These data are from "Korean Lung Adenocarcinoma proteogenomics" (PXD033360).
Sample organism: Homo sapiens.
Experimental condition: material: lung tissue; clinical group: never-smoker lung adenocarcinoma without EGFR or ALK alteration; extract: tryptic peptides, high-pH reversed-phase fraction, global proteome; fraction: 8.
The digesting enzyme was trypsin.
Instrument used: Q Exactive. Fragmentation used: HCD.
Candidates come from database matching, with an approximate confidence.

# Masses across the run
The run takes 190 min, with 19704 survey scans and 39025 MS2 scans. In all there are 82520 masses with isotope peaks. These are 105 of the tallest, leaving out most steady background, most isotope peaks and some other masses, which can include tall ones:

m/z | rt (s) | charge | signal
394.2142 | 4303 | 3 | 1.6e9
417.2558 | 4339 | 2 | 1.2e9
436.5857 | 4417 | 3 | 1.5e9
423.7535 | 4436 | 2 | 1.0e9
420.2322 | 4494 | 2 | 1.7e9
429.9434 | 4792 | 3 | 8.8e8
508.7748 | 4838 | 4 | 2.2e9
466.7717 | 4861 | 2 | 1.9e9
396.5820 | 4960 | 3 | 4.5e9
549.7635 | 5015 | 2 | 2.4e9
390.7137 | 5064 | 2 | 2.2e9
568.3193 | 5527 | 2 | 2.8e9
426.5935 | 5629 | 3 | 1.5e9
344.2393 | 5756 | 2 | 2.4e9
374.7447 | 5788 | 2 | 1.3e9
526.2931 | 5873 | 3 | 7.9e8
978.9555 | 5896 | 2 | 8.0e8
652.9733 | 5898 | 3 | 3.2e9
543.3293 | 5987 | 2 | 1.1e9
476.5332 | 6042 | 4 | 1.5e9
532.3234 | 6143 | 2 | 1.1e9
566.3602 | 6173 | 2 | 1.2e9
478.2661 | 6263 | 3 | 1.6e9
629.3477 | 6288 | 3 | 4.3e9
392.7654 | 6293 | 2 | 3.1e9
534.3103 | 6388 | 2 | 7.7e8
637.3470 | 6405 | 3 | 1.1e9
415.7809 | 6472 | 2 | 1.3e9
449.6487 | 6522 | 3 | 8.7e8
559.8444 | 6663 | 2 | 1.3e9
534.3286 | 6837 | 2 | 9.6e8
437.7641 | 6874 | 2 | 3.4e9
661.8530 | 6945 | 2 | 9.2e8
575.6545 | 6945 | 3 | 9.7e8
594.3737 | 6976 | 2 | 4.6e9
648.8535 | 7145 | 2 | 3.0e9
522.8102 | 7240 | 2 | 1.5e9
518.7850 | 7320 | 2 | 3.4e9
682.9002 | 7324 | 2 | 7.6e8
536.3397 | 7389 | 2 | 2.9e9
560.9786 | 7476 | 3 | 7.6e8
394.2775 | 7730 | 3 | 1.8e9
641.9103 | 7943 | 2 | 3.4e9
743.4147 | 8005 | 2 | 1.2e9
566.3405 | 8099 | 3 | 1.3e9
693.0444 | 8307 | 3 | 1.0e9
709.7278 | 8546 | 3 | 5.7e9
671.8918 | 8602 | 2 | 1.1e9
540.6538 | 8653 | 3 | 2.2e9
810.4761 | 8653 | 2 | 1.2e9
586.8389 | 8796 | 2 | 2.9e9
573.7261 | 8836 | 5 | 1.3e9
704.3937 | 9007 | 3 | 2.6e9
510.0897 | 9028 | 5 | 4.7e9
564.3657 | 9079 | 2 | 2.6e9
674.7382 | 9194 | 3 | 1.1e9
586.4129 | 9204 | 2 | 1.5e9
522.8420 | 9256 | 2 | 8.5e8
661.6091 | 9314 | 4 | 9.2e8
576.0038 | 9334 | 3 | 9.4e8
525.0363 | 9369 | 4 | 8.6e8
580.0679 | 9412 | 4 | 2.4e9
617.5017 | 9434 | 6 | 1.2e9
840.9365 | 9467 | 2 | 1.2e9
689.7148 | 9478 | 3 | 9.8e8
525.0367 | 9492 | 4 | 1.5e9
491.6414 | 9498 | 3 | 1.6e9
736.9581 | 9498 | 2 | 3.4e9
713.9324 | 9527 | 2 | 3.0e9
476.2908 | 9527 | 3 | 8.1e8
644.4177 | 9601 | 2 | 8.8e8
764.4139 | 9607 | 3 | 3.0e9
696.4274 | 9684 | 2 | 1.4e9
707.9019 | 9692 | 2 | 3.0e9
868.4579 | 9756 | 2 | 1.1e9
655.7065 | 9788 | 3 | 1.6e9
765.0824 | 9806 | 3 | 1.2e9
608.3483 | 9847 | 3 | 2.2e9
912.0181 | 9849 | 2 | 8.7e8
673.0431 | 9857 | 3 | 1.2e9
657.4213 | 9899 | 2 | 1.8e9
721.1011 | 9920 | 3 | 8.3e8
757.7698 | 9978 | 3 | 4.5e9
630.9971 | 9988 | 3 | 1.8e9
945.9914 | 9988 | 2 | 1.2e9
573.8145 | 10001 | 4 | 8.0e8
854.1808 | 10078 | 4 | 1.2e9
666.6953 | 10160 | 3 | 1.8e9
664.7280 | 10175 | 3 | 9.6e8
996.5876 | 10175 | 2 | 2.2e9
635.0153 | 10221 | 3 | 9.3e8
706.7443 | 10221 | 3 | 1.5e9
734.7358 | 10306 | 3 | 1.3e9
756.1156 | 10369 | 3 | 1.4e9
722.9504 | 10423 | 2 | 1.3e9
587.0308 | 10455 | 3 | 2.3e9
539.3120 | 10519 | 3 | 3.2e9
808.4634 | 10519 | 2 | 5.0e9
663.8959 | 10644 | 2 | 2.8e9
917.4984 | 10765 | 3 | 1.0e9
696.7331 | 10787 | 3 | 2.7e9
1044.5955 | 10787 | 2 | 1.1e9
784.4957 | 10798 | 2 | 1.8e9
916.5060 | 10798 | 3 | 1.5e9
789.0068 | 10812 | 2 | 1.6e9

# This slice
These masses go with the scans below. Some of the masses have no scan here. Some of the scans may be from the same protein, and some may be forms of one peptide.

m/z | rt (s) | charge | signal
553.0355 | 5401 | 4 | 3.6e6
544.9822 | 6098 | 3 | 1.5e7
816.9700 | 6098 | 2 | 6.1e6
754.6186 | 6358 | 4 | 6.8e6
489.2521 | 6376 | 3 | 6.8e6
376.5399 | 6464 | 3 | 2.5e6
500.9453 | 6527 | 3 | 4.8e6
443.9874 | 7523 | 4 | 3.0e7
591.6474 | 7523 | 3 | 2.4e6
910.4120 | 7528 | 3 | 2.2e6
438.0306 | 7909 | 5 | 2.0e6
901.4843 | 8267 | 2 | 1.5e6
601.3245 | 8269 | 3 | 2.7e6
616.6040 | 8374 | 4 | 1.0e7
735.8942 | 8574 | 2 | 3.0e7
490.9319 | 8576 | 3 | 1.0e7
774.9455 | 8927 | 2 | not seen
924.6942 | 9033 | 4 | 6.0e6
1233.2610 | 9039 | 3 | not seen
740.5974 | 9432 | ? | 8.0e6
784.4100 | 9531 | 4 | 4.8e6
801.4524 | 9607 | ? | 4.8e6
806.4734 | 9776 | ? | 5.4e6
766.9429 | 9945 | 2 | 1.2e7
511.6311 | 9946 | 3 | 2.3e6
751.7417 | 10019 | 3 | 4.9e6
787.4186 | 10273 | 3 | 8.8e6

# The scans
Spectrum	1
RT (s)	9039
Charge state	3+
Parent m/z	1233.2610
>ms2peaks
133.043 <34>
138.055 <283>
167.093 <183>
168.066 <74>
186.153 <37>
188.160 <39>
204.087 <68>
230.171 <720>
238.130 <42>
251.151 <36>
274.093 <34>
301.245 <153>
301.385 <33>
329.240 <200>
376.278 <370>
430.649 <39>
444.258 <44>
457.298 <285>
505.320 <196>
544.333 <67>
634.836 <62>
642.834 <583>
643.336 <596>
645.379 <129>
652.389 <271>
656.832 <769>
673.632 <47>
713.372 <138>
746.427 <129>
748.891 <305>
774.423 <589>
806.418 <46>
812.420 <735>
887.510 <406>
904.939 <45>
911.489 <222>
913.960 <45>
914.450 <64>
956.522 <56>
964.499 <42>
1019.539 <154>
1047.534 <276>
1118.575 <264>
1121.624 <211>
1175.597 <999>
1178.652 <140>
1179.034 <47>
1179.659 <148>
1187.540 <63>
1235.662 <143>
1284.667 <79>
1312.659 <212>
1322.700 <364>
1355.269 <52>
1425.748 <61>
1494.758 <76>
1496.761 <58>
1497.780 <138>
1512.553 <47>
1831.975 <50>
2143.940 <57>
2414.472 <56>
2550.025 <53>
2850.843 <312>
Suggested sequence: [TMT6plex]-VQSTELC[Carbamidomethyl]AGHLAGGTDSC[Carbamidomethyl]QGDSGGPLVC[Carbamidomethyl]FEK[TMT6plex] selected as M+2 - 0.99
Marked peaks: 376.28 (y1) | 505.32 (y2) | 652.39 (y3) | 812.42 (y4) | 911.49 (y5) | 1121.62 (y7) | 1178.65 (y8) | 1235.66 (y9) | 1322.70 (y10) | 1494.76 (y12) | 329.24 (b1) | 457.30 (b2) | 544.33 (b3) | 645.38 (b4) | 774.42 (b5) | 887.51 (b6) | 1047.53 (b7) | 1118.58 (b8) | 1175.60 (b9) | 1312.66 (b10) | 656.83 (b10 2+) | 1425.75 (b11) | 713.37 (b11 2+) | 748.89 (b12 2+) | 913.96 (b16 2+) | 1187.54 (b21 2+) | 904.94 (b16-H2O 2+) | 1179.03 (b21-NH3 2+) | 301.25 (a1) | 746.43 (a5) | 1019.54 (a7) | 1284.67 (a10) | 251.15 (int(HL)) | 133.04 (immonium C(cam)) | 230.17 (tag ion) | 1179.66 (y8 iso1)

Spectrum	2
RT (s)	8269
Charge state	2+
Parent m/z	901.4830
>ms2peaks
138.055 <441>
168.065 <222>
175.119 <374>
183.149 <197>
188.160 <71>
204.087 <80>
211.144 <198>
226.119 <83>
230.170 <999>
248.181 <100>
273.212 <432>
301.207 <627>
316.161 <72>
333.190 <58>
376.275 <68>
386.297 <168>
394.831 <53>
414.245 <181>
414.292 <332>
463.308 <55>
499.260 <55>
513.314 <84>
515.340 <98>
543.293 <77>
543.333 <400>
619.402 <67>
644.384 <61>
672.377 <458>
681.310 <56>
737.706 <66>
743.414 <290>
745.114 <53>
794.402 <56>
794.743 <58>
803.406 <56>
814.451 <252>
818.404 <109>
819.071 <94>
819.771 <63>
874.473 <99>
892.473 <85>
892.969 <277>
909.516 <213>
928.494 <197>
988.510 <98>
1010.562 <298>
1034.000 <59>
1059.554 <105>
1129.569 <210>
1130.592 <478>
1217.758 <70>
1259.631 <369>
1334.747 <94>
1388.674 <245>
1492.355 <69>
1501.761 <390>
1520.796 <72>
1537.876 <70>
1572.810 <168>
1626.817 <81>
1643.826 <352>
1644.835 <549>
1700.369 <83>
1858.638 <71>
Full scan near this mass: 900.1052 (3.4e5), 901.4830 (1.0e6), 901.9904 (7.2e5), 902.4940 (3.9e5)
Suggested sequence: [TMT6plex]-ALEEAANSGGLNLSAR - 0.99
Marked peaks: 175.12 (y1) | 333.19 (y3) | 874.47 (y9) | 988.51 (y10) | 1059.55 (y11) | 1130.59 (y12) | 1259.63 (y13) | 1388.67 (y14) | 1501.76 (y15) | 301.21 (b1) | 414.29 (b2) | 543.33 (b3) | 672.38 (b4) | 743.41 (b5) | 814.45 (b6) | 928.49 (b7) | 1129.57 (b10) | 316.16 (y3-NH3) | 543.29 (y5-NH3) | 273.21 (a1) | 386.30 (a2) | 515.34 (a3) | 644.38 (a4) | 892.47 (precursor-H2O 2+) | 892.97 (precursor-NH3 2+) | 230.17 (tag ion)

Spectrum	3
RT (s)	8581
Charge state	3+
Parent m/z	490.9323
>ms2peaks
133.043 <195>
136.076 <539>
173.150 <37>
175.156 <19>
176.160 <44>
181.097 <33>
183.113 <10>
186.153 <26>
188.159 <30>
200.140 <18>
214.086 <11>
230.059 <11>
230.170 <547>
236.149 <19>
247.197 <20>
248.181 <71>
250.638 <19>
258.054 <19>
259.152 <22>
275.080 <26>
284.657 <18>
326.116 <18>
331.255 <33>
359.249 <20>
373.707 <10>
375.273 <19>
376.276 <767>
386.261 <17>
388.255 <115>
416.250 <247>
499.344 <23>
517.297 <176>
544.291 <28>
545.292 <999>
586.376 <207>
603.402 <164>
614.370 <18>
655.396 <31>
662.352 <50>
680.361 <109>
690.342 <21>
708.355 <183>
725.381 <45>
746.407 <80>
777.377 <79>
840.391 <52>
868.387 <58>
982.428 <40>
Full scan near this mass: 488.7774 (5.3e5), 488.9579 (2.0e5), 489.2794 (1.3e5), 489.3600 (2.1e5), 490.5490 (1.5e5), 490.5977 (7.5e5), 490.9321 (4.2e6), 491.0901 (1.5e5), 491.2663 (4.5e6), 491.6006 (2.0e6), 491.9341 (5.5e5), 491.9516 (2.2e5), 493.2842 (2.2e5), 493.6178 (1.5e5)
Suggested sequence: [TMT6plex]-WEYC[Carbamidomethyl]NLK[TMT6plex] - 0.99
Marked peaks: 376.28 (y1) | 603.40 (y3) | 416.25 (b1) | 545.29 (b2) | 708.36 (b3) | 868.39 (b4) | 982.43 (b5) | 359.25 (y1-NH3) | 586.38 (y3-NH3) | 746.41 (y4-NH3) | 373.71 (y4-NH3 2+) | 690.34 (b3-H2O) | 388.26 (a1) | 517.30 (a2) | 680.36 (a3) | 840.39 (a4) | 275.08 (int(C[Carbamidomethyl]N)) | 133.04 (immonium C(cam)) | 136.08 (immonium Y) | 230.17 (tag ion)

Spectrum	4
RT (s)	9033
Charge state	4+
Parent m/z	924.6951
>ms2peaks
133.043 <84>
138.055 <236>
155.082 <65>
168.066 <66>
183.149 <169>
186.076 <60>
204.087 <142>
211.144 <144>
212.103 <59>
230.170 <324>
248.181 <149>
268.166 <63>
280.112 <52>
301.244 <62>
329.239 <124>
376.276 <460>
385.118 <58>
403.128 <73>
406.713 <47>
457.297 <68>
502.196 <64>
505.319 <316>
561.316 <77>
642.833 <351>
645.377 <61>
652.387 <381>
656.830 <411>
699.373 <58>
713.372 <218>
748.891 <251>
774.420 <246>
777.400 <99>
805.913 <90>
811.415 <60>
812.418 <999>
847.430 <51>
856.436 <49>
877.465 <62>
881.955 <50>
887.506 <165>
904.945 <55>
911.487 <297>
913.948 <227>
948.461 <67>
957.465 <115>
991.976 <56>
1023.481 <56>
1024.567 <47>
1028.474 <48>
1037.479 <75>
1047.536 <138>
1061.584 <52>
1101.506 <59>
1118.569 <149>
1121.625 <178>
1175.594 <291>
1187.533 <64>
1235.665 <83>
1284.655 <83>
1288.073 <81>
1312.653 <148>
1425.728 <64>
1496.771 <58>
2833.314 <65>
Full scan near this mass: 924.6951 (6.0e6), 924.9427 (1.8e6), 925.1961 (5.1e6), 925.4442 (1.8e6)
Suggested sequence: [TMT6plex]-VQSTELC[Carbamidomethyl]AGHLAGGTDSC[Carbamidomethyl]QGDSGGPLVC[Carbamidomethyl]FEK[TMT6plex] - 0.99
Marked peaks: 376.28 (y1) | 505.32 (y2) | 652.39 (y3) | 812.42 (y4) | 406.71 (y4 2+) | 911.49 (y5) | 1024.57 (y6) | 1121.63 (y7) | 561.32 (y7 2+) | 1235.67 (y9) | 329.24 (b1) | 457.30 (b2) | 645.38 (b4) | 774.42 (b5) | 887.51 (b6) | 1047.54 (b7) | 1118.57 (b8) | 1175.59 (b9) | 1312.65 (b10) | 656.83 (b10 2+) | 1425.73 (b11) | 713.37 (b11 2+) | 1496.77 (b12) | 748.89 (b12 2+) | 777.40 (b13 2+) | 805.91 (b14 2+) | 856.44 (b15 2+) | 913.95 (b16 2+) | 957.47 (b17 2+) | 1037.48 (b18 2+) | 1101.51 (b19 2+) | 1187.53 (b21 2+) | 1288.07 (b24 2+) | 847.43 (b15-H2O 2+) | 904.95 (b16-H2O 2+) | 948.46 (b17-H2O 2+) | 1028.47 (b18-H2O 2+) | 301.24 (a1) | 1284.66 (a10) | 155.08 (int(GP)) | 183.15 (int(PL-CO)) | 211.14 (int(PL)) | 212.10 (int(GGP)) | 268.17 (int(GPL)) | 133.04 (immonium C(cam)) | 230.17 (tag ion)

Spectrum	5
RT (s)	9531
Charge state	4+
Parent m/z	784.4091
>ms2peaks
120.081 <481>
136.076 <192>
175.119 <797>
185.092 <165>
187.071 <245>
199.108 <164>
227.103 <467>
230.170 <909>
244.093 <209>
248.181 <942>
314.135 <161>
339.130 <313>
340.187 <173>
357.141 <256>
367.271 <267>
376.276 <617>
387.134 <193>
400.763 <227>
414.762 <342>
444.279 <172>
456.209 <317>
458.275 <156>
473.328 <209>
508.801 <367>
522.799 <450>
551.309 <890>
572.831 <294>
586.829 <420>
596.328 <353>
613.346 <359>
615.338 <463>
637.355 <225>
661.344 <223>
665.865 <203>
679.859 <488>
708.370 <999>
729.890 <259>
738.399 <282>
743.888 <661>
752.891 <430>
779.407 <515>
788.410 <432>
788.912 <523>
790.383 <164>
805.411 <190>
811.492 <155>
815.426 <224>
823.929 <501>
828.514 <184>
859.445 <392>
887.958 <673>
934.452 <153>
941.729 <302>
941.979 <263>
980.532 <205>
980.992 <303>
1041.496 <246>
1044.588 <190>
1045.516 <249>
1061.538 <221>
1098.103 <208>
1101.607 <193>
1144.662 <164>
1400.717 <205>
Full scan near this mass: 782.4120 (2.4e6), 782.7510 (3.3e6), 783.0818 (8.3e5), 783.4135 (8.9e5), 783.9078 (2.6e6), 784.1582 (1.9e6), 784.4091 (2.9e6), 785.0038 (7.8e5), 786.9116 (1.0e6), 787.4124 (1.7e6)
Suggested sequence: [TMT6plex]-RLSLESEGAGEGAAASPELSALEEAFRR selected as M+2 - 0.90
Marked peaks: 175.12 (y1) | 596.33 (y10 2+) | 752.89 (y13 2+) | 788.41 (y14 2+) | 823.93 (y15 2+) | 859.45 (y16 2+) | 887.96 (y17 2+) | 980.99 (y19 2+) | 828.51 (b5) | 414.76 (b5 2+) | 458.28 (b6 2+) | 1044.59 (b7) | 522.80 (b7 2+) | 1101.61 (b8) | 551.31 (b8 2+) | 586.83 (b9 2+) | 615.34 (b10 2+) | 679.86 (b11 2+) | 708.37 (b12 2+) | 743.89 (b13 2+) | 779.41 (b14 2+) | 661.34 (y5-NH3) | 790.38 (y6-NH3) | 1061.54 (y9-NH3) | 1400.72 (y12-NH3) | 811.49 (b5-NH3) | 185.09 (int(SP)) | 187.07 (int(EG)) | 199.11 (int(PE-CO)) | 227.10 (int(PE)) | 244.09 (int(GEG)) | 314.14 (int(SPE)) | 340.19 (int(PEL)) | 120.08 (immonium F) | 230.17 (tag ion) | 788.91 (y14 2+ iso1)

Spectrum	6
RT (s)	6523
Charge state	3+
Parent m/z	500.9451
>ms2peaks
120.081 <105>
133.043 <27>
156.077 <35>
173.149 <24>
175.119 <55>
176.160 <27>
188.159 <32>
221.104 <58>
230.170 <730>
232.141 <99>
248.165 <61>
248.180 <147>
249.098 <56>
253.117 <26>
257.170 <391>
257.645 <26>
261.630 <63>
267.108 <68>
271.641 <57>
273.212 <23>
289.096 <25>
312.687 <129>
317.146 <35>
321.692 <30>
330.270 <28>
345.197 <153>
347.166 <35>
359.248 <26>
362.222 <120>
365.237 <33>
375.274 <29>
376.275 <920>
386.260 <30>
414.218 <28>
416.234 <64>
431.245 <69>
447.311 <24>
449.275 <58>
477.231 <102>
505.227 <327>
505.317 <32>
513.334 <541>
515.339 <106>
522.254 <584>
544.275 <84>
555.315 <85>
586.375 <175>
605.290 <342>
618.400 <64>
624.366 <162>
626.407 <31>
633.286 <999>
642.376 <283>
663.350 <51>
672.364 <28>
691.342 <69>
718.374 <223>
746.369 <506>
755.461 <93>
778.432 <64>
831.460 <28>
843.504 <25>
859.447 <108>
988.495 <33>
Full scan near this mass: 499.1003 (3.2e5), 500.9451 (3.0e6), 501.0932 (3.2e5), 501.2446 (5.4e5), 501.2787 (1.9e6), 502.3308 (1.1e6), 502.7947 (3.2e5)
Suggested sequence: [TMT6plex]-DC[Carbamidomethyl]QLLEHK[TMT6plex] - 0.99
Marked peaks: 376.28 (y1) | 513.33 (y2) | 257.17 (y2 2+) | 642.38 (y3) | 321.69 (y3 2+) | 755.46 (y4) | 345.20 (b1) | 505.23 (b2) | 633.29 (b3) | 746.37 (b4) | 859.45 (b5) | 988.50 (b6) | 359.25 (y1-NH3) | 624.37 (y3-H2O) | 312.69 (y3-H2O 2+) | 477.23 (a2) | 605.29 (a3) | 718.37 (a4) | 831.46 (a5) | 249.10 (int(EH-H2O)) | 267.11 (int(EH)) | 289.10 (int(C[Carbamidomethyl]Q)) | 133.04 (immonium C(cam)) | 230.17 (tag ion)

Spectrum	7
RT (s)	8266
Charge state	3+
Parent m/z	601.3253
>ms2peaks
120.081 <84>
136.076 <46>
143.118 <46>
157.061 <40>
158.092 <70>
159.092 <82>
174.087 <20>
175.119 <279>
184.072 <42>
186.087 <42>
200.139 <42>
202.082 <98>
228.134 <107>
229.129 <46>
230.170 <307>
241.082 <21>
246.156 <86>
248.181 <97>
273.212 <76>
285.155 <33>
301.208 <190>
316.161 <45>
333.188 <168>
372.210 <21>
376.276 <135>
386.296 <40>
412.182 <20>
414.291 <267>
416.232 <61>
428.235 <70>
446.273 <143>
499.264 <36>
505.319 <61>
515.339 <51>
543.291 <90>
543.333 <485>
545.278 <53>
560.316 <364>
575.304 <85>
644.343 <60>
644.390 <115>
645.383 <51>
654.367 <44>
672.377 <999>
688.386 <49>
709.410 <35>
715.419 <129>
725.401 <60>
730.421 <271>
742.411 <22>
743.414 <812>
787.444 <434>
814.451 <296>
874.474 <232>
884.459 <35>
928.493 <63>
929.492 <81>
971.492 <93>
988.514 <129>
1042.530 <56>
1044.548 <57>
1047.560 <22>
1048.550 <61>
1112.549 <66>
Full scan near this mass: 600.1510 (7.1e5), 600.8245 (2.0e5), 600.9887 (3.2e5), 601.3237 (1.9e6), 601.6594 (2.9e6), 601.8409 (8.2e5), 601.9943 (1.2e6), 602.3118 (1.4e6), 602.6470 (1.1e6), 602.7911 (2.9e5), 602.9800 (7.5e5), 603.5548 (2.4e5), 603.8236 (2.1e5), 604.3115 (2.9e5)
Same neutral mass as scan 2, in a different charge state and at about the same time. The peaks in common include scan 2's b4, b5, b6, b7, y1, y3, y9 and y10.
Suggested sequence: [TMT6plex]-ALEEAANSGGLNLSAR - 0.99
Marked peaks: 175.12 (y1) | 246.16 (y2) | 333.19 (y3) | 446.27 (y4) | 560.32 (y5) | 730.42 (y7) | 787.44 (y8) | 874.47 (y9) | 988.51 (y10) | 301.21 (b1) | 414.29 (b2) | 543.33 (b3) | 672.38 (b4) | 743.41 (b5) | 814.45 (b6) | 928.49 (b7) | 158.09 (y1-NH3) | 229.13 (y2-NH3) | 316.16 (y3-NH3) | 543.29 (y5-NH3) | 971.49 (y10-NH3) | 1042.53 (y11-NH3) | 654.37 (b4-H2O) | 725.40 (b5-H2O) | 1112.55 (b10-NH3) | 273.21 (a1) | 386.30 (a2) | 515.34 (a3) | 715.42 (a5) | 174.09 (int(NS-CO)) | 184.07 (int(NS-H2O)) | 186.09 (int(AN)) | 200.14 (int(LN-CO)) | 202.08 (int(NS)) | 228.13 (int(LN)) | 285.16 (int(GLN)) | 230.17 (tag ion)

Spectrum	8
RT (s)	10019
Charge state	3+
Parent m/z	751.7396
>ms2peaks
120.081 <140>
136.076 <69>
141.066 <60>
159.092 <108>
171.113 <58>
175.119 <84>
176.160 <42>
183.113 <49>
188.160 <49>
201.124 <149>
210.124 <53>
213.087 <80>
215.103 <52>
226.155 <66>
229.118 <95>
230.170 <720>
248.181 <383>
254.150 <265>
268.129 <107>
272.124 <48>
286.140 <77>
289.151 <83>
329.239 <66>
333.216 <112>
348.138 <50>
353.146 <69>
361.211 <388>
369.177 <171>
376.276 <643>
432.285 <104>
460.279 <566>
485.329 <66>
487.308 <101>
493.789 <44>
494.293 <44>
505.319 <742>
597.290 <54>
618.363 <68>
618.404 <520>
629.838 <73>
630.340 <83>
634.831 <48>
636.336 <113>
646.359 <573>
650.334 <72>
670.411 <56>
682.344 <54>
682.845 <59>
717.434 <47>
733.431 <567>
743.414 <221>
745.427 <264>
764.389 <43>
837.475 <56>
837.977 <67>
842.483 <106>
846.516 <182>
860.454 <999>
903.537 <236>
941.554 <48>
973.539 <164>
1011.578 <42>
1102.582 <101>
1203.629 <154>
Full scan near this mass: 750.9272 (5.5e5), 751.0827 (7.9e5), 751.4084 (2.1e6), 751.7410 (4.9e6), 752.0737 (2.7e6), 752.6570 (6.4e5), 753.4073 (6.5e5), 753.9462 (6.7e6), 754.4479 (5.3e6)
Suggested sequence: [TMT6plex]-MVWVDLEM[Oxidation]TGLDIEK[TMT6plex] - 0.90
Marked peaks: 376.28 (y1) | 505.32 (y2) | 618.40 (y3) | 733.43 (y4) | 846.52 (y5) | 903.54 (y6) | 361.21 (b1) | 460.28 (b2) | 646.36 (b3) | 745.43 (b4) | 860.45 (b5) | 973.54 (b6) | 1102.58 (b7) | 487.31 (y2-H2O) | 493.79 (y7-H2O 2+) | 333.22 (a1) | 432.29 (a2) | 618.36 (a3) | 717.43 (a4) | 171.11 (int(GL)) | 201.12 (int(DL-CO)) | 215.10 (int(VD)) | 229.12 (int(DL)) | 286.14 (int(GLD)) | 159.09 (immonium W) | 230.17 (tag ion) | 494.29 (y7-H2O 2+ iso1)

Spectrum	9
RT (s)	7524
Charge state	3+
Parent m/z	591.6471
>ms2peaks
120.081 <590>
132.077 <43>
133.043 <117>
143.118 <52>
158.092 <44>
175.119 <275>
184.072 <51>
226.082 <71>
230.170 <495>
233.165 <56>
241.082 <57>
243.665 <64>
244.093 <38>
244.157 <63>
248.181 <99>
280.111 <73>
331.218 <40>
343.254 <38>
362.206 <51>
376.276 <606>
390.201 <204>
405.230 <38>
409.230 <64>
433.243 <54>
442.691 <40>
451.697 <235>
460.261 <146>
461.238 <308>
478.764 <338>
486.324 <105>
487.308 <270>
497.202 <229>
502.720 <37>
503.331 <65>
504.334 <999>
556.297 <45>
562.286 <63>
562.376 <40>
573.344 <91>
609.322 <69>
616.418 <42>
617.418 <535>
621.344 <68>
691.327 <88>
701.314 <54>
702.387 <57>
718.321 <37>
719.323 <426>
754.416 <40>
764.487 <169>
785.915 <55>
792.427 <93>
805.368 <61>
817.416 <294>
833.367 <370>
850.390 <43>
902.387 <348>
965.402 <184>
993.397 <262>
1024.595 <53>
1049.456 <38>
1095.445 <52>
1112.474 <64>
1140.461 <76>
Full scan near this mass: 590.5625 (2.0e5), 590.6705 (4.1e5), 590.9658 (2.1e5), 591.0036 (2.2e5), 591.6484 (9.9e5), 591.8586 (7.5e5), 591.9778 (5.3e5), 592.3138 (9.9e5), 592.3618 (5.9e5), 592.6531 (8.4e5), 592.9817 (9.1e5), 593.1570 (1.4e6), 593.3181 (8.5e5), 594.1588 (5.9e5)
Suggested sequence: [TMT6plex]-TEIEDFPRFPHR - 0.99
Marked peaks: 175.12 (y1) | 409.23 (y3) | 556.30 (y4) | 405.23 (y6 2+) | 478.76 (y7 2+) | 331.22 (b1) | 460.26 (b2) | 573.34 (b3) | 702.39 (b4) | 817.42 (b5) | 609.32 (b8 2+) | 158.09 (y1-NH3) | 792.43 (y6-NH3) | 120.08 (immonium F) | 230.17 (tag ion)

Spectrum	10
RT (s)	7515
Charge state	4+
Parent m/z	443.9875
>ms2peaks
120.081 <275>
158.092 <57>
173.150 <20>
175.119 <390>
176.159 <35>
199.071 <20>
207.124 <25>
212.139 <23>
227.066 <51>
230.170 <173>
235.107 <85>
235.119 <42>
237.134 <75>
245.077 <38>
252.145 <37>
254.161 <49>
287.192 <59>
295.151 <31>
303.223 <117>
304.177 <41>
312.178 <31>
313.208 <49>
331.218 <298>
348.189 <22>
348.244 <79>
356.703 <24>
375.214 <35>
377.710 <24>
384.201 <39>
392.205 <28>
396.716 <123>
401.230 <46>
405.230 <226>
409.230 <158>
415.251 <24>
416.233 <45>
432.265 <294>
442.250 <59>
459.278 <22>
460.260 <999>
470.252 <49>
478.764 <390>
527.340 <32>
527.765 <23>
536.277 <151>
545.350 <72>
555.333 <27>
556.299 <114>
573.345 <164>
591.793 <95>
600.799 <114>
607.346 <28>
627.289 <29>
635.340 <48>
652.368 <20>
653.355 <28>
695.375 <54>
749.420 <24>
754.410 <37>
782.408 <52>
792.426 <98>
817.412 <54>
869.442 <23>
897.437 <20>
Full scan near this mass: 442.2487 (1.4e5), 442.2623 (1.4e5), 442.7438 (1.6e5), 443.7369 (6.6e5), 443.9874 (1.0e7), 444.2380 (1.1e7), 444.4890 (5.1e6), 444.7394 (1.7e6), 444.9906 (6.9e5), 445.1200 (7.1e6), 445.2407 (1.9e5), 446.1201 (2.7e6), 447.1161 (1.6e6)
Same neutral mass as scan 9, in a different charge state and at about the same time. Recurring here: that scan's b2, b3, b5, y1, y3, y4, y6 2+ and y7 2+.
Suggested sequence: [TMT6plex]-TEIEDFPRFPHR - 0.99
Marked peaks: 175.12 (y1) | 312.18 (y2) | 409.23 (y3) | 556.30 (y4) | 356.70 (y5 2+) | 405.23 (y6 2+) | 478.76 (y7 2+) | 536.28 (y8 2+) | 600.80 (y9 2+) | 331.22 (b1) | 460.26 (b2) | 573.35 (b3) | 817.41 (b5) | 158.09 (y1-NH3) | 295.15 (y2-NH3) | 392.21 (y3-NH3) | 695.38 (y5-NH3) | 348.19 (y5-NH3 2+) | 792.43 (y6-NH3) | 396.72 (y6-NH3 2+) | 470.25 (y7-NH3 2+) | 527.77 (y8-NH3 2+) | 591.79 (y9-H2O 2+) | 442.25 (b2-H2O) | 555.33 (b3-H2O) | 303.22 (a1) | 432.27 (a2) | 545.35 (a3) | 207.12 (int(PH-CO)) | 227.07 (int(ED-H2O)) | 235.12 (int(PH)) | 245.08 (int(ED)) | 254.16 (int(PR)) | 304.18 (int(RF)) | 401.23 (int(FPR)) | 635.34 (int(PRFPH)) | 120.08 (immonium F) | 230.17 (tag ion)

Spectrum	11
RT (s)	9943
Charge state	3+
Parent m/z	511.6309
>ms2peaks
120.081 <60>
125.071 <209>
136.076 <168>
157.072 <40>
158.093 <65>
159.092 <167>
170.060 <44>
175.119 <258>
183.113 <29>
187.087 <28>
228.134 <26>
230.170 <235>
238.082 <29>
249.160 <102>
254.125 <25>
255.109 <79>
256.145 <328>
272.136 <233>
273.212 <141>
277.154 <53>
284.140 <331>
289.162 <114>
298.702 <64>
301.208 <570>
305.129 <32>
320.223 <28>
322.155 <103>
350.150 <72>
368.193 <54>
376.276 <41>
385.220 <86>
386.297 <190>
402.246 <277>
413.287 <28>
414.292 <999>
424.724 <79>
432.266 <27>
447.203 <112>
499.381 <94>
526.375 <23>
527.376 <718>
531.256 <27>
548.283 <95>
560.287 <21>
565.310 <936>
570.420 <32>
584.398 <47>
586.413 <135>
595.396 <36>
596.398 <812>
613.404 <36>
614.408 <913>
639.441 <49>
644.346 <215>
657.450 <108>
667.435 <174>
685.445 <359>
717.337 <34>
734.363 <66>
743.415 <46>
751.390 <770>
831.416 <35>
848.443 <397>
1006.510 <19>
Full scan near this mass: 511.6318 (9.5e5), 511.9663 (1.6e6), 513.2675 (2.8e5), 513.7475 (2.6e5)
Suggested sequence: [TMT6plex]-ALLSAPWYLNR - 0.99
Marked peaks: 175.12 (y1) | 289.16 (y2) | 402.25 (y3) | 565.31 (y4) | 751.39 (y5) | 848.44 (y6) | 424.72 (y6 2+) | 1006.51 (y8) | 301.21 (b1) | 414.29 (b2) | 527.38 (b3) | 614.41 (b4) | 685.45 (b5) | 158.09 (y1-NH3) | 272.14 (y2-NH3) | 385.22 (y3-NH3) | 548.28 (y4-NH3) | 734.36 (y5-NH3) | 831.42 (y6-NH3) | 596.40 (b4-H2O) | 667.44 (b5-H2O) | 273.21 (a1) | 386.30 (a2) | 499.38 (a3) | 586.41 (a4) | 657.45 (a5) | 228.13 (int(LN)) | 249.16 (int(YL-CO)) | 256.15 (int(PW-CO)) | 277.15 (int(YL)) | 284.14 (int(PW)) | 322.16 (int(WY-CO)) | 350.15 (int(WY)) | 447.20 (int(PWY)) | 560.29 (int(PWYL)) | 136.08 (immonium Y) | 159.09 (immonium W) | 230.17 (tag ion)

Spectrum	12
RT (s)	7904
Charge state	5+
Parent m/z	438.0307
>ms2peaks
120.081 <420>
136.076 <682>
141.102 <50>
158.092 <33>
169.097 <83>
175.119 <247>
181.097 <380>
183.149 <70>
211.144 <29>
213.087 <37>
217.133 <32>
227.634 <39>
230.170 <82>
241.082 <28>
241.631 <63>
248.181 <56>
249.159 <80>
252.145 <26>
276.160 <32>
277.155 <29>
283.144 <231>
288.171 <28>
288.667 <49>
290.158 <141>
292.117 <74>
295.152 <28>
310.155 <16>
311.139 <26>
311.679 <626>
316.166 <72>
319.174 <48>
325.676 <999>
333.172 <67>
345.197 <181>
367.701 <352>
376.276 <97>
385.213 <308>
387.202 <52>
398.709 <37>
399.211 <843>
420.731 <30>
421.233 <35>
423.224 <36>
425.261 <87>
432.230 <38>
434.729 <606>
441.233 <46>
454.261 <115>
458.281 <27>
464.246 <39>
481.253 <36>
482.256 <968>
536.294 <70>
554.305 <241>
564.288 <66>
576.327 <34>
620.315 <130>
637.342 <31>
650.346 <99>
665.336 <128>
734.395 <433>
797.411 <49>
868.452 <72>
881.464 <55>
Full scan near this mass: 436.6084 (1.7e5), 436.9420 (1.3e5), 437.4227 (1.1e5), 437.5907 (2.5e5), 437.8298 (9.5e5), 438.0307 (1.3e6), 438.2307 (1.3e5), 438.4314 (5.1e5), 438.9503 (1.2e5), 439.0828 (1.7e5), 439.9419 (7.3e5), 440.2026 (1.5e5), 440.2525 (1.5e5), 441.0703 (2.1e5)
Suggested sequence: [TMT6plex]-DHPAFAPLYFPM[Oxidation]ELHR - 0.70; else [TMT6plex]-DHPAFAPLYFP[Oxidation]MELHR - 0.10; else [TMT6plex]-DHPAFAP[Oxidation]LYFPMELHR - 0.10
Localization is not certain.
Marked peaks for the first candidate: 175.12 (y1) | 425.26 (y3) | 554.31 (y4) | 345.20 (b1) | 482.26 (b2) | 241.63 (b2 2+) | 290.16 (b3 2+) | 650.35 (b4) | 325.68 (b4 2+) | 797.41 (b5) | 399.21 (b5 2+) | 868.45 (b6) | 434.73 (b6 2+) | 158.09 (y1-NH3) | 295.15 (y2-NH3) | 536.29 (y4-H2O) | 637.34 (y5-CH4SO) | 734.40 (y6-CH4SO) | 881.46 (y7-CH4SO) | 464.25 (b2-H2O) | 454.26 (a2) | 141.10 (int(PA-CO)) | 169.10 (int(PA)) | 183.15 (int(PL-CO)) | 211.14 (int(PL)) | 249.16 (int(LY-CO)) | 277.16 (int(LY)) | 283.14 (int(YF-CO)) | 311.14 (int(YF)) | 316.17 (int(PAF)) | 387.20 (int(PAFA)) | 120.08 (immonium F) | 136.08 (immonium Y) | 230.17 (tag ion)

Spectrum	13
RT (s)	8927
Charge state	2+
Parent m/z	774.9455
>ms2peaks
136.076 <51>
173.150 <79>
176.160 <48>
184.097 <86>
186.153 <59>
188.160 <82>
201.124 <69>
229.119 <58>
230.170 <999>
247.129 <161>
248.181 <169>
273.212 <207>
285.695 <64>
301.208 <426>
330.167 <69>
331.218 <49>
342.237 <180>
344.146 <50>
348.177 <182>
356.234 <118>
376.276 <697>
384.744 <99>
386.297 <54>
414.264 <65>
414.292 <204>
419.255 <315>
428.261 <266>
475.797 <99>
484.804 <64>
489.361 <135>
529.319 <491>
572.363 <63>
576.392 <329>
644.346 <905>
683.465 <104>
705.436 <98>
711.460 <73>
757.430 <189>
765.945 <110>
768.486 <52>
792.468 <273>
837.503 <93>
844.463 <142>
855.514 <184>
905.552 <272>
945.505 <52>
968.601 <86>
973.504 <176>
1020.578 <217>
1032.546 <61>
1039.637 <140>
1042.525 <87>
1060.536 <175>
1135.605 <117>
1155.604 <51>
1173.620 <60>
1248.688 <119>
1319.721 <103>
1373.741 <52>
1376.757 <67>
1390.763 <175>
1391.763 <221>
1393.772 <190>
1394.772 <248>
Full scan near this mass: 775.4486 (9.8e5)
Suggested sequence: [TMT6plex]-ALDDISESIK[TMT6plex] - 0.99
Marked peaks: 376.28 (y1) | 489.36 (y2) | 576.39 (y3) | 705.44 (y4) | 792.47 (y5) | 905.55 (y6) | 1020.58 (y7) | 1135.61 (y8) | 1248.69 (y9) | 301.21 (b1) | 414.29 (b2) | 529.32 (b3) | 644.35 (b4) | 757.43 (b5) | 844.46 (b6) | 973.50 (b7) | 1060.54 (b8) | 1173.62 (b9) | 1042.53 (b8-H2O) | 1155.60 (b9-H2O) | 273.21 (a1) | 386.30 (a2) | 945.51 (a7) | 1032.55 (a8) | 765.95 (precursor-H2O 2+) | 201.12 (int(IS)) | 229.12 (int(LD)) | 330.17 (int(ISE)) | 344.15 (int(LDD)) | 230.17 (tag ion)

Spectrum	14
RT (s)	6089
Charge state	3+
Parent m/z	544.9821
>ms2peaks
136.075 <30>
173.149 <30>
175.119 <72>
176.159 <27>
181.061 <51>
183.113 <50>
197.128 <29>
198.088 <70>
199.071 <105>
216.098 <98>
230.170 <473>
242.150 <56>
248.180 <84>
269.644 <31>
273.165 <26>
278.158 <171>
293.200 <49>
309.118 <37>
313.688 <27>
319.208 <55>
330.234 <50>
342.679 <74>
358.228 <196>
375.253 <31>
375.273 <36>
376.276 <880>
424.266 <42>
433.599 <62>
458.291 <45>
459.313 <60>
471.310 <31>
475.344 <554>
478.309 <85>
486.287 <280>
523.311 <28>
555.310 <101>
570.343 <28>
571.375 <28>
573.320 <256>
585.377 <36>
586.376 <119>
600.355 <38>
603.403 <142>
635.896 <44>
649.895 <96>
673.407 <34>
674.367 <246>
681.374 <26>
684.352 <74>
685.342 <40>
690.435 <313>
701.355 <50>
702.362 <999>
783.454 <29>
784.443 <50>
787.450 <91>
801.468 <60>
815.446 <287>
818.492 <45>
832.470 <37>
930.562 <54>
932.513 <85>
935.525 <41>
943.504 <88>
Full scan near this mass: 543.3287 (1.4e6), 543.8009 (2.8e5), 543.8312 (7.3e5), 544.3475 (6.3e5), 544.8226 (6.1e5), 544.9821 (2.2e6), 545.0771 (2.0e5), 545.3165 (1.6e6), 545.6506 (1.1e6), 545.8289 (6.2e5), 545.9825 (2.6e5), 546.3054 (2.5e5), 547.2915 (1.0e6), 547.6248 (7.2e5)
Suggested sequence: [TMT6plex]-QQSELQSQVK[TMT6plex] - 0.99
Marked peaks: 376.28 (y1) | 475.34 (y2) | 603.40 (y3) | 690.44 (y4) | 818.49 (y5) | 358.23 (b1) | 486.29 (b2) | 573.32 (b3) | 702.36 (b4) | 815.45 (b5) | 943.50 (b6) | 586.38 (y3-NH3) | 673.41 (y4-NH3) | 801.47 (y5-NH3) | 555.31 (b3-H2O) | 684.35 (b4-H2O) | 685.34 (b4-NH3) | 330.23 (a1) | 458.29 (a2) | 674.37 (a4) | 787.45 (a5) | 198.09 (int(QS-H2O)) | 216.10 (int(QS)) | 242.15 (int(LQ)) | 230.17 (tag ion)

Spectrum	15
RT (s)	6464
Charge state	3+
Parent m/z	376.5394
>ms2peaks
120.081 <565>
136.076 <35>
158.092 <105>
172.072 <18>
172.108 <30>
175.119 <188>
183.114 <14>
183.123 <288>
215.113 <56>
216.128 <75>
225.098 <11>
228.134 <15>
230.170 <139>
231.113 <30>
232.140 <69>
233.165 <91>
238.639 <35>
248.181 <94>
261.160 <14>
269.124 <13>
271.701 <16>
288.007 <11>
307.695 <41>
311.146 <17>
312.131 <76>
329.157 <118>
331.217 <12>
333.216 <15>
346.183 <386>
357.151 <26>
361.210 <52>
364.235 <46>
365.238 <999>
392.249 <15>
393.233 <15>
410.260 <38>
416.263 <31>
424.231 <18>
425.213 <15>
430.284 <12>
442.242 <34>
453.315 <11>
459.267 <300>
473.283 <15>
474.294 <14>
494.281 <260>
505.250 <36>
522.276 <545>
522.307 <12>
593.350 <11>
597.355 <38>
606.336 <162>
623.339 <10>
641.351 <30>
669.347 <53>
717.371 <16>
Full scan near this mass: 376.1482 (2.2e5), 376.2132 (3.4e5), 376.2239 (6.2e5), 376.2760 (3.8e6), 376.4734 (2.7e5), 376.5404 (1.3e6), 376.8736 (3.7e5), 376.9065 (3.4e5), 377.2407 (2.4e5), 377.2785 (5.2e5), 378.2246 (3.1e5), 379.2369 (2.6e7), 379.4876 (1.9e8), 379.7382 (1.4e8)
Suggested sequence: [TMT6plex]-YEFLNGR - 0.99
Marked peaks: 175.12 (y1) | 232.14 (y2) | 346.18 (y3) | 459.27 (y4) | 606.34 (y5) | 393.23 (b1) | 522.28 (b2) | 669.35 (b3) | 158.09 (y1-NH3) | 215.11 (y2-NH3) | 329.16 (y3-NH3) | 442.24 (y4-NH3) | 717.37 (y6-H2O) | 365.24 (a1) | 494.28 (a2) | 641.35 (a3) | 172.07 (int(NG)) | 228.13 (int(LN)) | 233.17 (int(FL-CO)) | 261.16 (int(FL)) | 120.08 (immonium F) | 136.08 (immonium Y) | 230.17 (tag ion)

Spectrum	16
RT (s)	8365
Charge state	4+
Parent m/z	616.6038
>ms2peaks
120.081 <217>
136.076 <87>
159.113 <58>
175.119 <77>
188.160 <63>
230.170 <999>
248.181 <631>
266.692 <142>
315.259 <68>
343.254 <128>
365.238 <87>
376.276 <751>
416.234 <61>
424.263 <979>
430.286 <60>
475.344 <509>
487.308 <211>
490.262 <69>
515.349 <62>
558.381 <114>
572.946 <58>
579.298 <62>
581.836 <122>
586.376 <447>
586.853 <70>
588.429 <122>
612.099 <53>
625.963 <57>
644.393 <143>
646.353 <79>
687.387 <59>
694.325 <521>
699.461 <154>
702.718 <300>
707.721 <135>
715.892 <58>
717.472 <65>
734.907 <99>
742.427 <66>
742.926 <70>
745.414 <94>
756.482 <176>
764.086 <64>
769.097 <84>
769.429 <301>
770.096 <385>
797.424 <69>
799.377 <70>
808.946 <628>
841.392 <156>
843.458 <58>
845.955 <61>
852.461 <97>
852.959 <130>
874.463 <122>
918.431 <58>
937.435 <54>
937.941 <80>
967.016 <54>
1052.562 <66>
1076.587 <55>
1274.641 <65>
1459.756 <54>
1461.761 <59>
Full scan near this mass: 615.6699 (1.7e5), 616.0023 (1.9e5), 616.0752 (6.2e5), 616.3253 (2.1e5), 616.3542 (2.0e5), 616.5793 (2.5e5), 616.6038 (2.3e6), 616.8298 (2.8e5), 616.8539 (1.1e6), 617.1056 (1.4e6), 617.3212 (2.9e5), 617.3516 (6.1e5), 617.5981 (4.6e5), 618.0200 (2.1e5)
Suggested sequence: [TMT6plex]-ISGVIGPYRETVDSVERK[TMT6plex] - 0.99
Marked peaks: 376.28 (y1) | 266.69 (y2 2+) | 424.26 (y5 2+) | 581.84 (y8 2+) | 646.35 (y9 2+) | 707.72 (y17 3+) | 343.25 (b1) | 430.29 (b2) | 487.31 (b3) | 586.38 (b4) | 699.46 (b5) | 756.48 (b6) | 586.85 (b9 2+) | 808.95 (b13 2+) | 852.46 (b14 2+) | 515.35 (y2-NH3) | 644.39 (y3-NH3) | 715.89 (y10-NH3 2+) | 797.42 (y11-NH3 2+) | 845.96 (y12-NH3 2+) | 874.46 (y13-NH3 2+) | 1052.56 (y17-NH3 2+) | 742.43 (b12-H2O 2+) | 742.93 (b12-NH3 2+) | 843.46 (b14-H2O 2+) | 315.26 (a1) | 558.38 (a4) | 612.10 (precursor-H2O 4+) | 136.08 (immonium Y) | 230.17 (tag ion) | 852.96 (b14 2+ iso1)

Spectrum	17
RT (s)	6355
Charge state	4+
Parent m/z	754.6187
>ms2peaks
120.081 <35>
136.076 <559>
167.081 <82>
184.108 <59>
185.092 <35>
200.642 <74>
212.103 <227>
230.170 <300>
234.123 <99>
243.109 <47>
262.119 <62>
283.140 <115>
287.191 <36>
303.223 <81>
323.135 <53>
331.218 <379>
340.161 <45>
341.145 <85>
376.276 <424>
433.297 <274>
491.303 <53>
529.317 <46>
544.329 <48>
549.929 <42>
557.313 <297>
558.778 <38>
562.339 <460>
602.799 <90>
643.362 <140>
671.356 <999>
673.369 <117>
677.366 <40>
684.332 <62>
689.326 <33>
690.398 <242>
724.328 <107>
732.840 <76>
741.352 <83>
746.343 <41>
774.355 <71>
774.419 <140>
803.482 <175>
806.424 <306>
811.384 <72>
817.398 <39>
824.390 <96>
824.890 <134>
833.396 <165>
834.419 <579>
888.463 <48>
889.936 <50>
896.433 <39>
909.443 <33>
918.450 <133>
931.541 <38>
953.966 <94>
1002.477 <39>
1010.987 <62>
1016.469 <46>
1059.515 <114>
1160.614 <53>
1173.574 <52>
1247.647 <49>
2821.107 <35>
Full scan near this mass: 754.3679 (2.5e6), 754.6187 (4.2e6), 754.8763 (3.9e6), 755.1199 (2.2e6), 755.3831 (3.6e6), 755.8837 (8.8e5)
Suggested sequence: [TMT6plex]-TPENYPNAGLTM[Oxidation]NYC[Carbamidomethyl]RNPDADK[TMT6plex] - 0.90
Marked peaks: 376.28 (y1) | 491.30 (y2) | 562.34 (y3) | 677.37 (y4) | 774.42 (y5) | 888.46 (y6) | 602.80 (y8 2+) | 684.33 (y9 2+) | 741.35 (y10 2+) | 331.22 (b1) | 557.31 (b3) | 671.36 (b4) | 834.42 (b5) | 1173.57 (b9) | 544.33 (y3-H2O) | 732.84 (y10-NH3 2+) | 817.40 (b5-NH3) | 303.22 (a1) | 529.32 (a3) | 643.36 (a4) | 806.42 (a5) | 184.11 (int(PN-CO)) | 212.10 (int(PN)) | 243.11 (int(NAG)) | 283.14 (int(PNA)) | 323.14 (int(PEN-H2O)) | 340.16 (int(PNAG)) | 341.15 (int(PEN)) | 136.08 (immonium Y) | 230.17 (tag ion)

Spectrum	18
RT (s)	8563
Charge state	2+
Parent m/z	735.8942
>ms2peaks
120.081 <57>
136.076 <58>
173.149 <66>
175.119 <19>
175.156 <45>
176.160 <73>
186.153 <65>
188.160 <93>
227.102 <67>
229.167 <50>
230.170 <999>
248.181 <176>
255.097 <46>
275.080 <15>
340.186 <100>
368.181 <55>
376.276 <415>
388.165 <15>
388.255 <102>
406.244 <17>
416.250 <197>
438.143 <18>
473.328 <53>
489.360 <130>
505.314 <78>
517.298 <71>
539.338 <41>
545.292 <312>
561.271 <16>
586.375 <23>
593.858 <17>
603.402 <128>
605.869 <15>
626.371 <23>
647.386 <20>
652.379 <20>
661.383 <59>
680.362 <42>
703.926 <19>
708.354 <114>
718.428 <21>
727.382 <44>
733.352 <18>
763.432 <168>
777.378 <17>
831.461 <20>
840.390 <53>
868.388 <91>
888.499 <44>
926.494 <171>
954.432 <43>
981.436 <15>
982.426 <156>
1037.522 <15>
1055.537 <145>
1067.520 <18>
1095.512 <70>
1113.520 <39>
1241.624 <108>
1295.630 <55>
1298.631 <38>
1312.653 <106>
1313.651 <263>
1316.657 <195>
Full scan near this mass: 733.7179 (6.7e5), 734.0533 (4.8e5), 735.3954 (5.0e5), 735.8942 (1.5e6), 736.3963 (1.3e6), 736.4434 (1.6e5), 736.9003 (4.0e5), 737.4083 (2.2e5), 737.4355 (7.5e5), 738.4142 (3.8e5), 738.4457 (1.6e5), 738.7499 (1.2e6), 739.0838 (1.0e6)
The same neutral mass as scan 3, in a different charge state and at about the same time. The peaks in common include that scan's b1, b2, b3, b4, b5, y1 and y3.
Suggested sequence: [TMT6plex]-WEYC[Carbamidomethyl]NLK[TMT6plex] - 0.99
Marked peaks: 376.28 (y1) | 489.36 (y2) | 603.40 (y3) | 763.43 (y4) | 926.49 (y5) | 1055.54 (y6) | 416.25 (b1) | 545.29 (b2) | 708.35 (b3) | 868.39 (b4) | 982.43 (b5) | 1095.51 (b6) | 586.38 (y3-NH3) | 1037.52 (y6-H2O) | 388.26 (a1) | 517.30 (a2) | 680.36 (a3) | 840.39 (a4) | 954.43 (a5) | 1067.52 (a6) | 727.38 (precursor-NH3 2+) | 275.08 (int(C[Carbamidomethyl]N)) | 388.17 (int(C[Carbamidomethyl]NL)) | 438.14 (int(YC[Carbamidomethyl]N)) | 136.08 (immonium Y) | 230.17 (tag ion)

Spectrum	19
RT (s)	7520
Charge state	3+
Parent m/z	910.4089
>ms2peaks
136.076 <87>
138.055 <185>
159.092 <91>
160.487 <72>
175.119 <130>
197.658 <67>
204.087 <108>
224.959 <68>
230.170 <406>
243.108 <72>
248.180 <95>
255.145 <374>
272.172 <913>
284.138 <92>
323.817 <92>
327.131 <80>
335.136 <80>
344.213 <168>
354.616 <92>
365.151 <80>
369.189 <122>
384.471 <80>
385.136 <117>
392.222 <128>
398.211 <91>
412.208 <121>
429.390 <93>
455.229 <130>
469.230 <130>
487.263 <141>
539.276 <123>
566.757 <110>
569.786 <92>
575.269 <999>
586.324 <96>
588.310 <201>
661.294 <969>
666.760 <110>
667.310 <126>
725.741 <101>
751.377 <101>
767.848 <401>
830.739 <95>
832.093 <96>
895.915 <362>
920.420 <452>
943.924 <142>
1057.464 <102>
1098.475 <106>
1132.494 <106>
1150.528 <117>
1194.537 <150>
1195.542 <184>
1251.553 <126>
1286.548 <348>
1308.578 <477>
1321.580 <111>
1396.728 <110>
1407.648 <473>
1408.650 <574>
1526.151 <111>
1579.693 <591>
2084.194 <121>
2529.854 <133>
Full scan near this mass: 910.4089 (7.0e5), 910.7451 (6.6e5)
Suggested sequence: [TMT6plex]-NYC[Carbamidomethyl]RNPDGDVGGPWC[Carbamidomethyl]YTTNPR selected as M+1 - 0.99
Marked peaks: 175.12 (y1) | 272.17 (y2) | 487.26 (y4) | 588.31 (y5) | 751.38 (y6) | 1194.54 (y9) | 1251.55 (y10) | 1308.58 (y11) | 1407.65 (y12) | 1579.69 (y14) | 344.21 (b1) | 667.31 (b3) | 412.21 (b4 2+) | 469.23 (b5 2+) | 575.27 (b7 2+) | 1321.58 (b9) | 661.29 (b9 2+) | 767.85 (b12 2+) | 255.15 (y2-NH3) | 369.19 (y3-NH3) | 920.42 (b5-NH3) | 566.76 (b7-NH3 2+) | 284.14 (int(PW)) | 327.13 (int(NPD)) | 385.14 (int(PDGD)) | 136.08 (immonium Y) | 159.09 (immonium W) | 230.17 (tag ion) | 1195.54 (y9 iso1) | 1408.65 (y12 iso1)

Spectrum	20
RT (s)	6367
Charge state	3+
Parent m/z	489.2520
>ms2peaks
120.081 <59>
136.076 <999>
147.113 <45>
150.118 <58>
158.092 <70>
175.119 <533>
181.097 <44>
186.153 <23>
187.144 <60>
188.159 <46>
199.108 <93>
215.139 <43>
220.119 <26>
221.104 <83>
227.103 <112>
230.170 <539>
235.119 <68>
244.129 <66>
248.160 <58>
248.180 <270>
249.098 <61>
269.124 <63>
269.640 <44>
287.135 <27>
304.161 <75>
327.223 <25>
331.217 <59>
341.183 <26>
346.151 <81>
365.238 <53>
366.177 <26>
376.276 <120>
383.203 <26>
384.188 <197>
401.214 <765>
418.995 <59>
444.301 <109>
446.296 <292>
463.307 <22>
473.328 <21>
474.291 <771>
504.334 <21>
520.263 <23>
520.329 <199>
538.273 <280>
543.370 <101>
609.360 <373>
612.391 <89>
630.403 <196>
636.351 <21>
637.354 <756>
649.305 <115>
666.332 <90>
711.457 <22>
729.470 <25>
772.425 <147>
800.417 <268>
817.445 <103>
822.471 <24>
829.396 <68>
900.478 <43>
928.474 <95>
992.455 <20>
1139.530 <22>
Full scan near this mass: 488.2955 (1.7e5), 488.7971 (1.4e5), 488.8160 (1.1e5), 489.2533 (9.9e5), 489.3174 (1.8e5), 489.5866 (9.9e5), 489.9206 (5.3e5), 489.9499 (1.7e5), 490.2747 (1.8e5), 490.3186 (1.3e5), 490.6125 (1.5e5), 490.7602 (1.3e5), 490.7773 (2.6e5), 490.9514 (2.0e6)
Suggested sequence: [TMT6plex]-PFYYQHPER - 0.99
Marked peaks: 175.12 (y1) | 304.16 (y2) | 401.21 (y3) | 538.27 (y4) | 269.64 (y4 2+) | 666.33 (y5) | 829.40 (y6) | 992.46 (y7) | 1139.53 (y8) | 327.22 (b1) | 474.29 (b2) | 637.35 (b3) | 800.42 (b4) | 928.47 (b5) | 158.09 (y1-NH3) | 287.14 (y2-NH3) | 383.20 (y3-H2O) | 384.19 (y3-NH3) | 520.26 (y4-H2O) | 649.31 (y5-NH3) | 446.30 (a2) | 609.36 (a3) | 772.43 (a4) | 900.48 (a5) | 199.11 (int(PE-CO)) | 227.10 (int(PE)) | 235.12 (int(HP)) | 120.08 (immonium F) | 136.08 (immonium Y) | 230.17 (tag ion)

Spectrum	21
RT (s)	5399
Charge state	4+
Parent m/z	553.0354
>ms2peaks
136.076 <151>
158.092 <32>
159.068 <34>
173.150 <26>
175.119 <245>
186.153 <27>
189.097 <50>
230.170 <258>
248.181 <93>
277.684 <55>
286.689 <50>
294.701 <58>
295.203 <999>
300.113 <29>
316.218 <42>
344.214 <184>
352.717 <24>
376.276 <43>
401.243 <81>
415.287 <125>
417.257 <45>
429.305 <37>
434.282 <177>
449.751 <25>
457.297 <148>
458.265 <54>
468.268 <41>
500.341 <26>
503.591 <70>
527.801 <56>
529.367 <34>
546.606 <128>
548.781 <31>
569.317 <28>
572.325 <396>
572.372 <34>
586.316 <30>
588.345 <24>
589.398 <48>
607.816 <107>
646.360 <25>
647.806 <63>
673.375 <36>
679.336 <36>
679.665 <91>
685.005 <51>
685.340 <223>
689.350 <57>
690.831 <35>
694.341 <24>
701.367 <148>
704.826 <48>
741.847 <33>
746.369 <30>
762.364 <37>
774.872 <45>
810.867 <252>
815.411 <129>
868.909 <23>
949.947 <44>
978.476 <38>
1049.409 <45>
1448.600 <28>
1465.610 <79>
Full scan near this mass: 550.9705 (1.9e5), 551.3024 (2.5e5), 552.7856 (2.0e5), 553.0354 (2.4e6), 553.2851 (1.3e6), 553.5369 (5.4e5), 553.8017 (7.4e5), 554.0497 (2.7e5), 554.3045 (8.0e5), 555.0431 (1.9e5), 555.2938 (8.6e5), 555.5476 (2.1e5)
Suggested sequence: [TMT6plex]-NLDENYC[Carbamidomethyl]RNPDGK[TMT6plex]R - 0.99
Marked peaks: 175.12 (y1) | 589.40 (y3) | 295.20 (y3 2+) | 352.72 (y4 2+) | 401.24 (y5 2+) | 458.27 (y6 2+) | 503.59 (y10 3+) | 546.61 (y11 3+) | 344.21 (b1) | 457.30 (b2) | 572.33 (b3) | 701.37 (b4) | 815.41 (b5) | 978.48 (b6) | 647.81 (b8 2+) | 704.83 (b9 2+) | 810.87 (b11 2+) | 158.09 (y1-NH3) | 572.37 (y3-NH3) | 286.69 (y3-NH3 2+) | 449.75 (y6-NH3 2+) | 527.80 (y7-NH3 2+) | 607.82 (y8-NH3 2+) | 689.35 (y9-NH3 2+) | 746.37 (y10-NH3 2+) | 316.22 (a1) | 429.31 (a2) | 673.38 (a4) | 548.78 (precursor-NH3 4+) | 415.29 (int(GK[TMT6plex])) | 136.08 (immonium Y) | 230.17 (tag ion)

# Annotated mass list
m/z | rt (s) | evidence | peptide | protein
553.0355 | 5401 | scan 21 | [TMT6plex]-NLDENYC[Carbamidomethyl]RNPDGK[TMT6plex]R | PLG
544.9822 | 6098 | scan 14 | [TMT6plex]-QQSELQSQVK[TMT6plex] | a variant or close relative of LASP1
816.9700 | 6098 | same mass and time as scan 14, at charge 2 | [TMT6plex]-QQSELQSQVK[TMT6plex] | a variant or close relative of LASP1
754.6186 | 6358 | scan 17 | [TMT6plex]-TPENYPNAGLTM[Oxidation]NYC[Carbamidomethyl]RNPDADK[TMT6plex] | PLG
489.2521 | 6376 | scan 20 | [TMT6plex]-PFYYQHPER | LAMB1
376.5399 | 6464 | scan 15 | [TMT6plex]-YEFLNGR | PLG
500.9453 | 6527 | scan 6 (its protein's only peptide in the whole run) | [TMT6plex]-DC[Carbamidomethyl]QLLEHK[TMT6plex] | TRIM24 (or a close relative) (rests on one peptide)
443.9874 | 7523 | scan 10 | [TMT6plex]-TEIEDFPRFPHR | HEXA
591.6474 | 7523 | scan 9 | [TMT6plex]-TEIEDFPRFPHR | HEXA
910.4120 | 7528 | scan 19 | [TMT6plex]-NYC[Carbamidomethyl]RNPDGDVGGPWC[Carbamidomethyl]YTTNPR selected as M+1 | PLG
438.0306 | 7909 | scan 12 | [TMT6plex]-DHPAFAPLYFPM[Oxidation]ELHR (site uncertain) | HMOX2
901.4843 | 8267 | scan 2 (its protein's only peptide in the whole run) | [TMT6plex]-ALEEAANSGGLNLSAR | LRCH1 (rests on one peptide)
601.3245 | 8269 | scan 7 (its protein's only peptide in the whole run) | [TMT6plex]-ALEEAANSGGLNLSAR | LRCH1 (rests on one peptide)
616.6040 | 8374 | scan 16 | [TMT6plex]-ISGVIGPYRETVDSVERK[TMT6plex] | LAMB1
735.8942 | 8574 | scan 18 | [TMT6plex]-WEYC[Carbamidomethyl]NLK[TMT6plex] | PLG
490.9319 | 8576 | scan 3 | [TMT6plex]-WEYC[Carbamidomethyl]NLK[TMT6plex] | PLG
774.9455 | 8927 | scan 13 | [TMT6plex]-ALDDISESIK[TMT6plex] | REXO2
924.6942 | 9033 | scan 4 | [TMT6plex]-VQSTELC[Carbamidomethyl]AGHLAGGTDSC[Carbamidomethyl]QGDSGGPLVC[Carbamidomethyl]FEK[TMT6plex] | PLG
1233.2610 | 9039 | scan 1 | [TMT6plex]-VQSTELC[Carbamidomethyl]AGHLAGGTDSC[Carbamidomethyl]QGDSGGPLVC[Carbamidomethyl]FEK[TMT6plex] selected as M+2 | PLG
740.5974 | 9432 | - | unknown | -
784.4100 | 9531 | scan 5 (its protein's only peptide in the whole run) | [TMT6plex]-RLSLESEGAGEGAAASPELSALEEAFRR selected as M+2 | TPPP (rests on one peptide)
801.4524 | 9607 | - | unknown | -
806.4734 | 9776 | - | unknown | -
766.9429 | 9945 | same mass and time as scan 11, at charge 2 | [TMT6plex]-ALLSAPWYLNR | HEXA
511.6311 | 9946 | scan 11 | [TMT6plex]-ALLSAPWYLNR | HEXA
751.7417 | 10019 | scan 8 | [TMT6plex]-MVWVDLEM[Oxidation]TGLDIEK[TMT6plex] | REXO2
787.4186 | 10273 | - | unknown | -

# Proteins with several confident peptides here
- Scans 1, 3, 4, 15, 17, 18, 19 and 21: 6 peptides of Plasminogen (PLG, P00747). These scans cover residues 318-331, 412-433, 446-452, 529-549 and 732-769 of its 810 residues.
- Scans 8 and 13: 2 peptides of Oligoribonuclease, mitochondrial (REXO2, Q9Y3B8). These scans cover residues 43-57 and 196-205 of its 237 residues.
- Scans 9, 10 and 11: 2 peptides of Beta-hexosaminidase subunit alpha (HEXA, P06865). These scans cover residues 159-170 and 414-424 of its 529 residues.
- Scans 16 and 20: 2 peptides of Laminin subunit beta-1 (LAMB1, P07942). These scans cover residues 379-387 and 1209-1226 of its 1786 residues.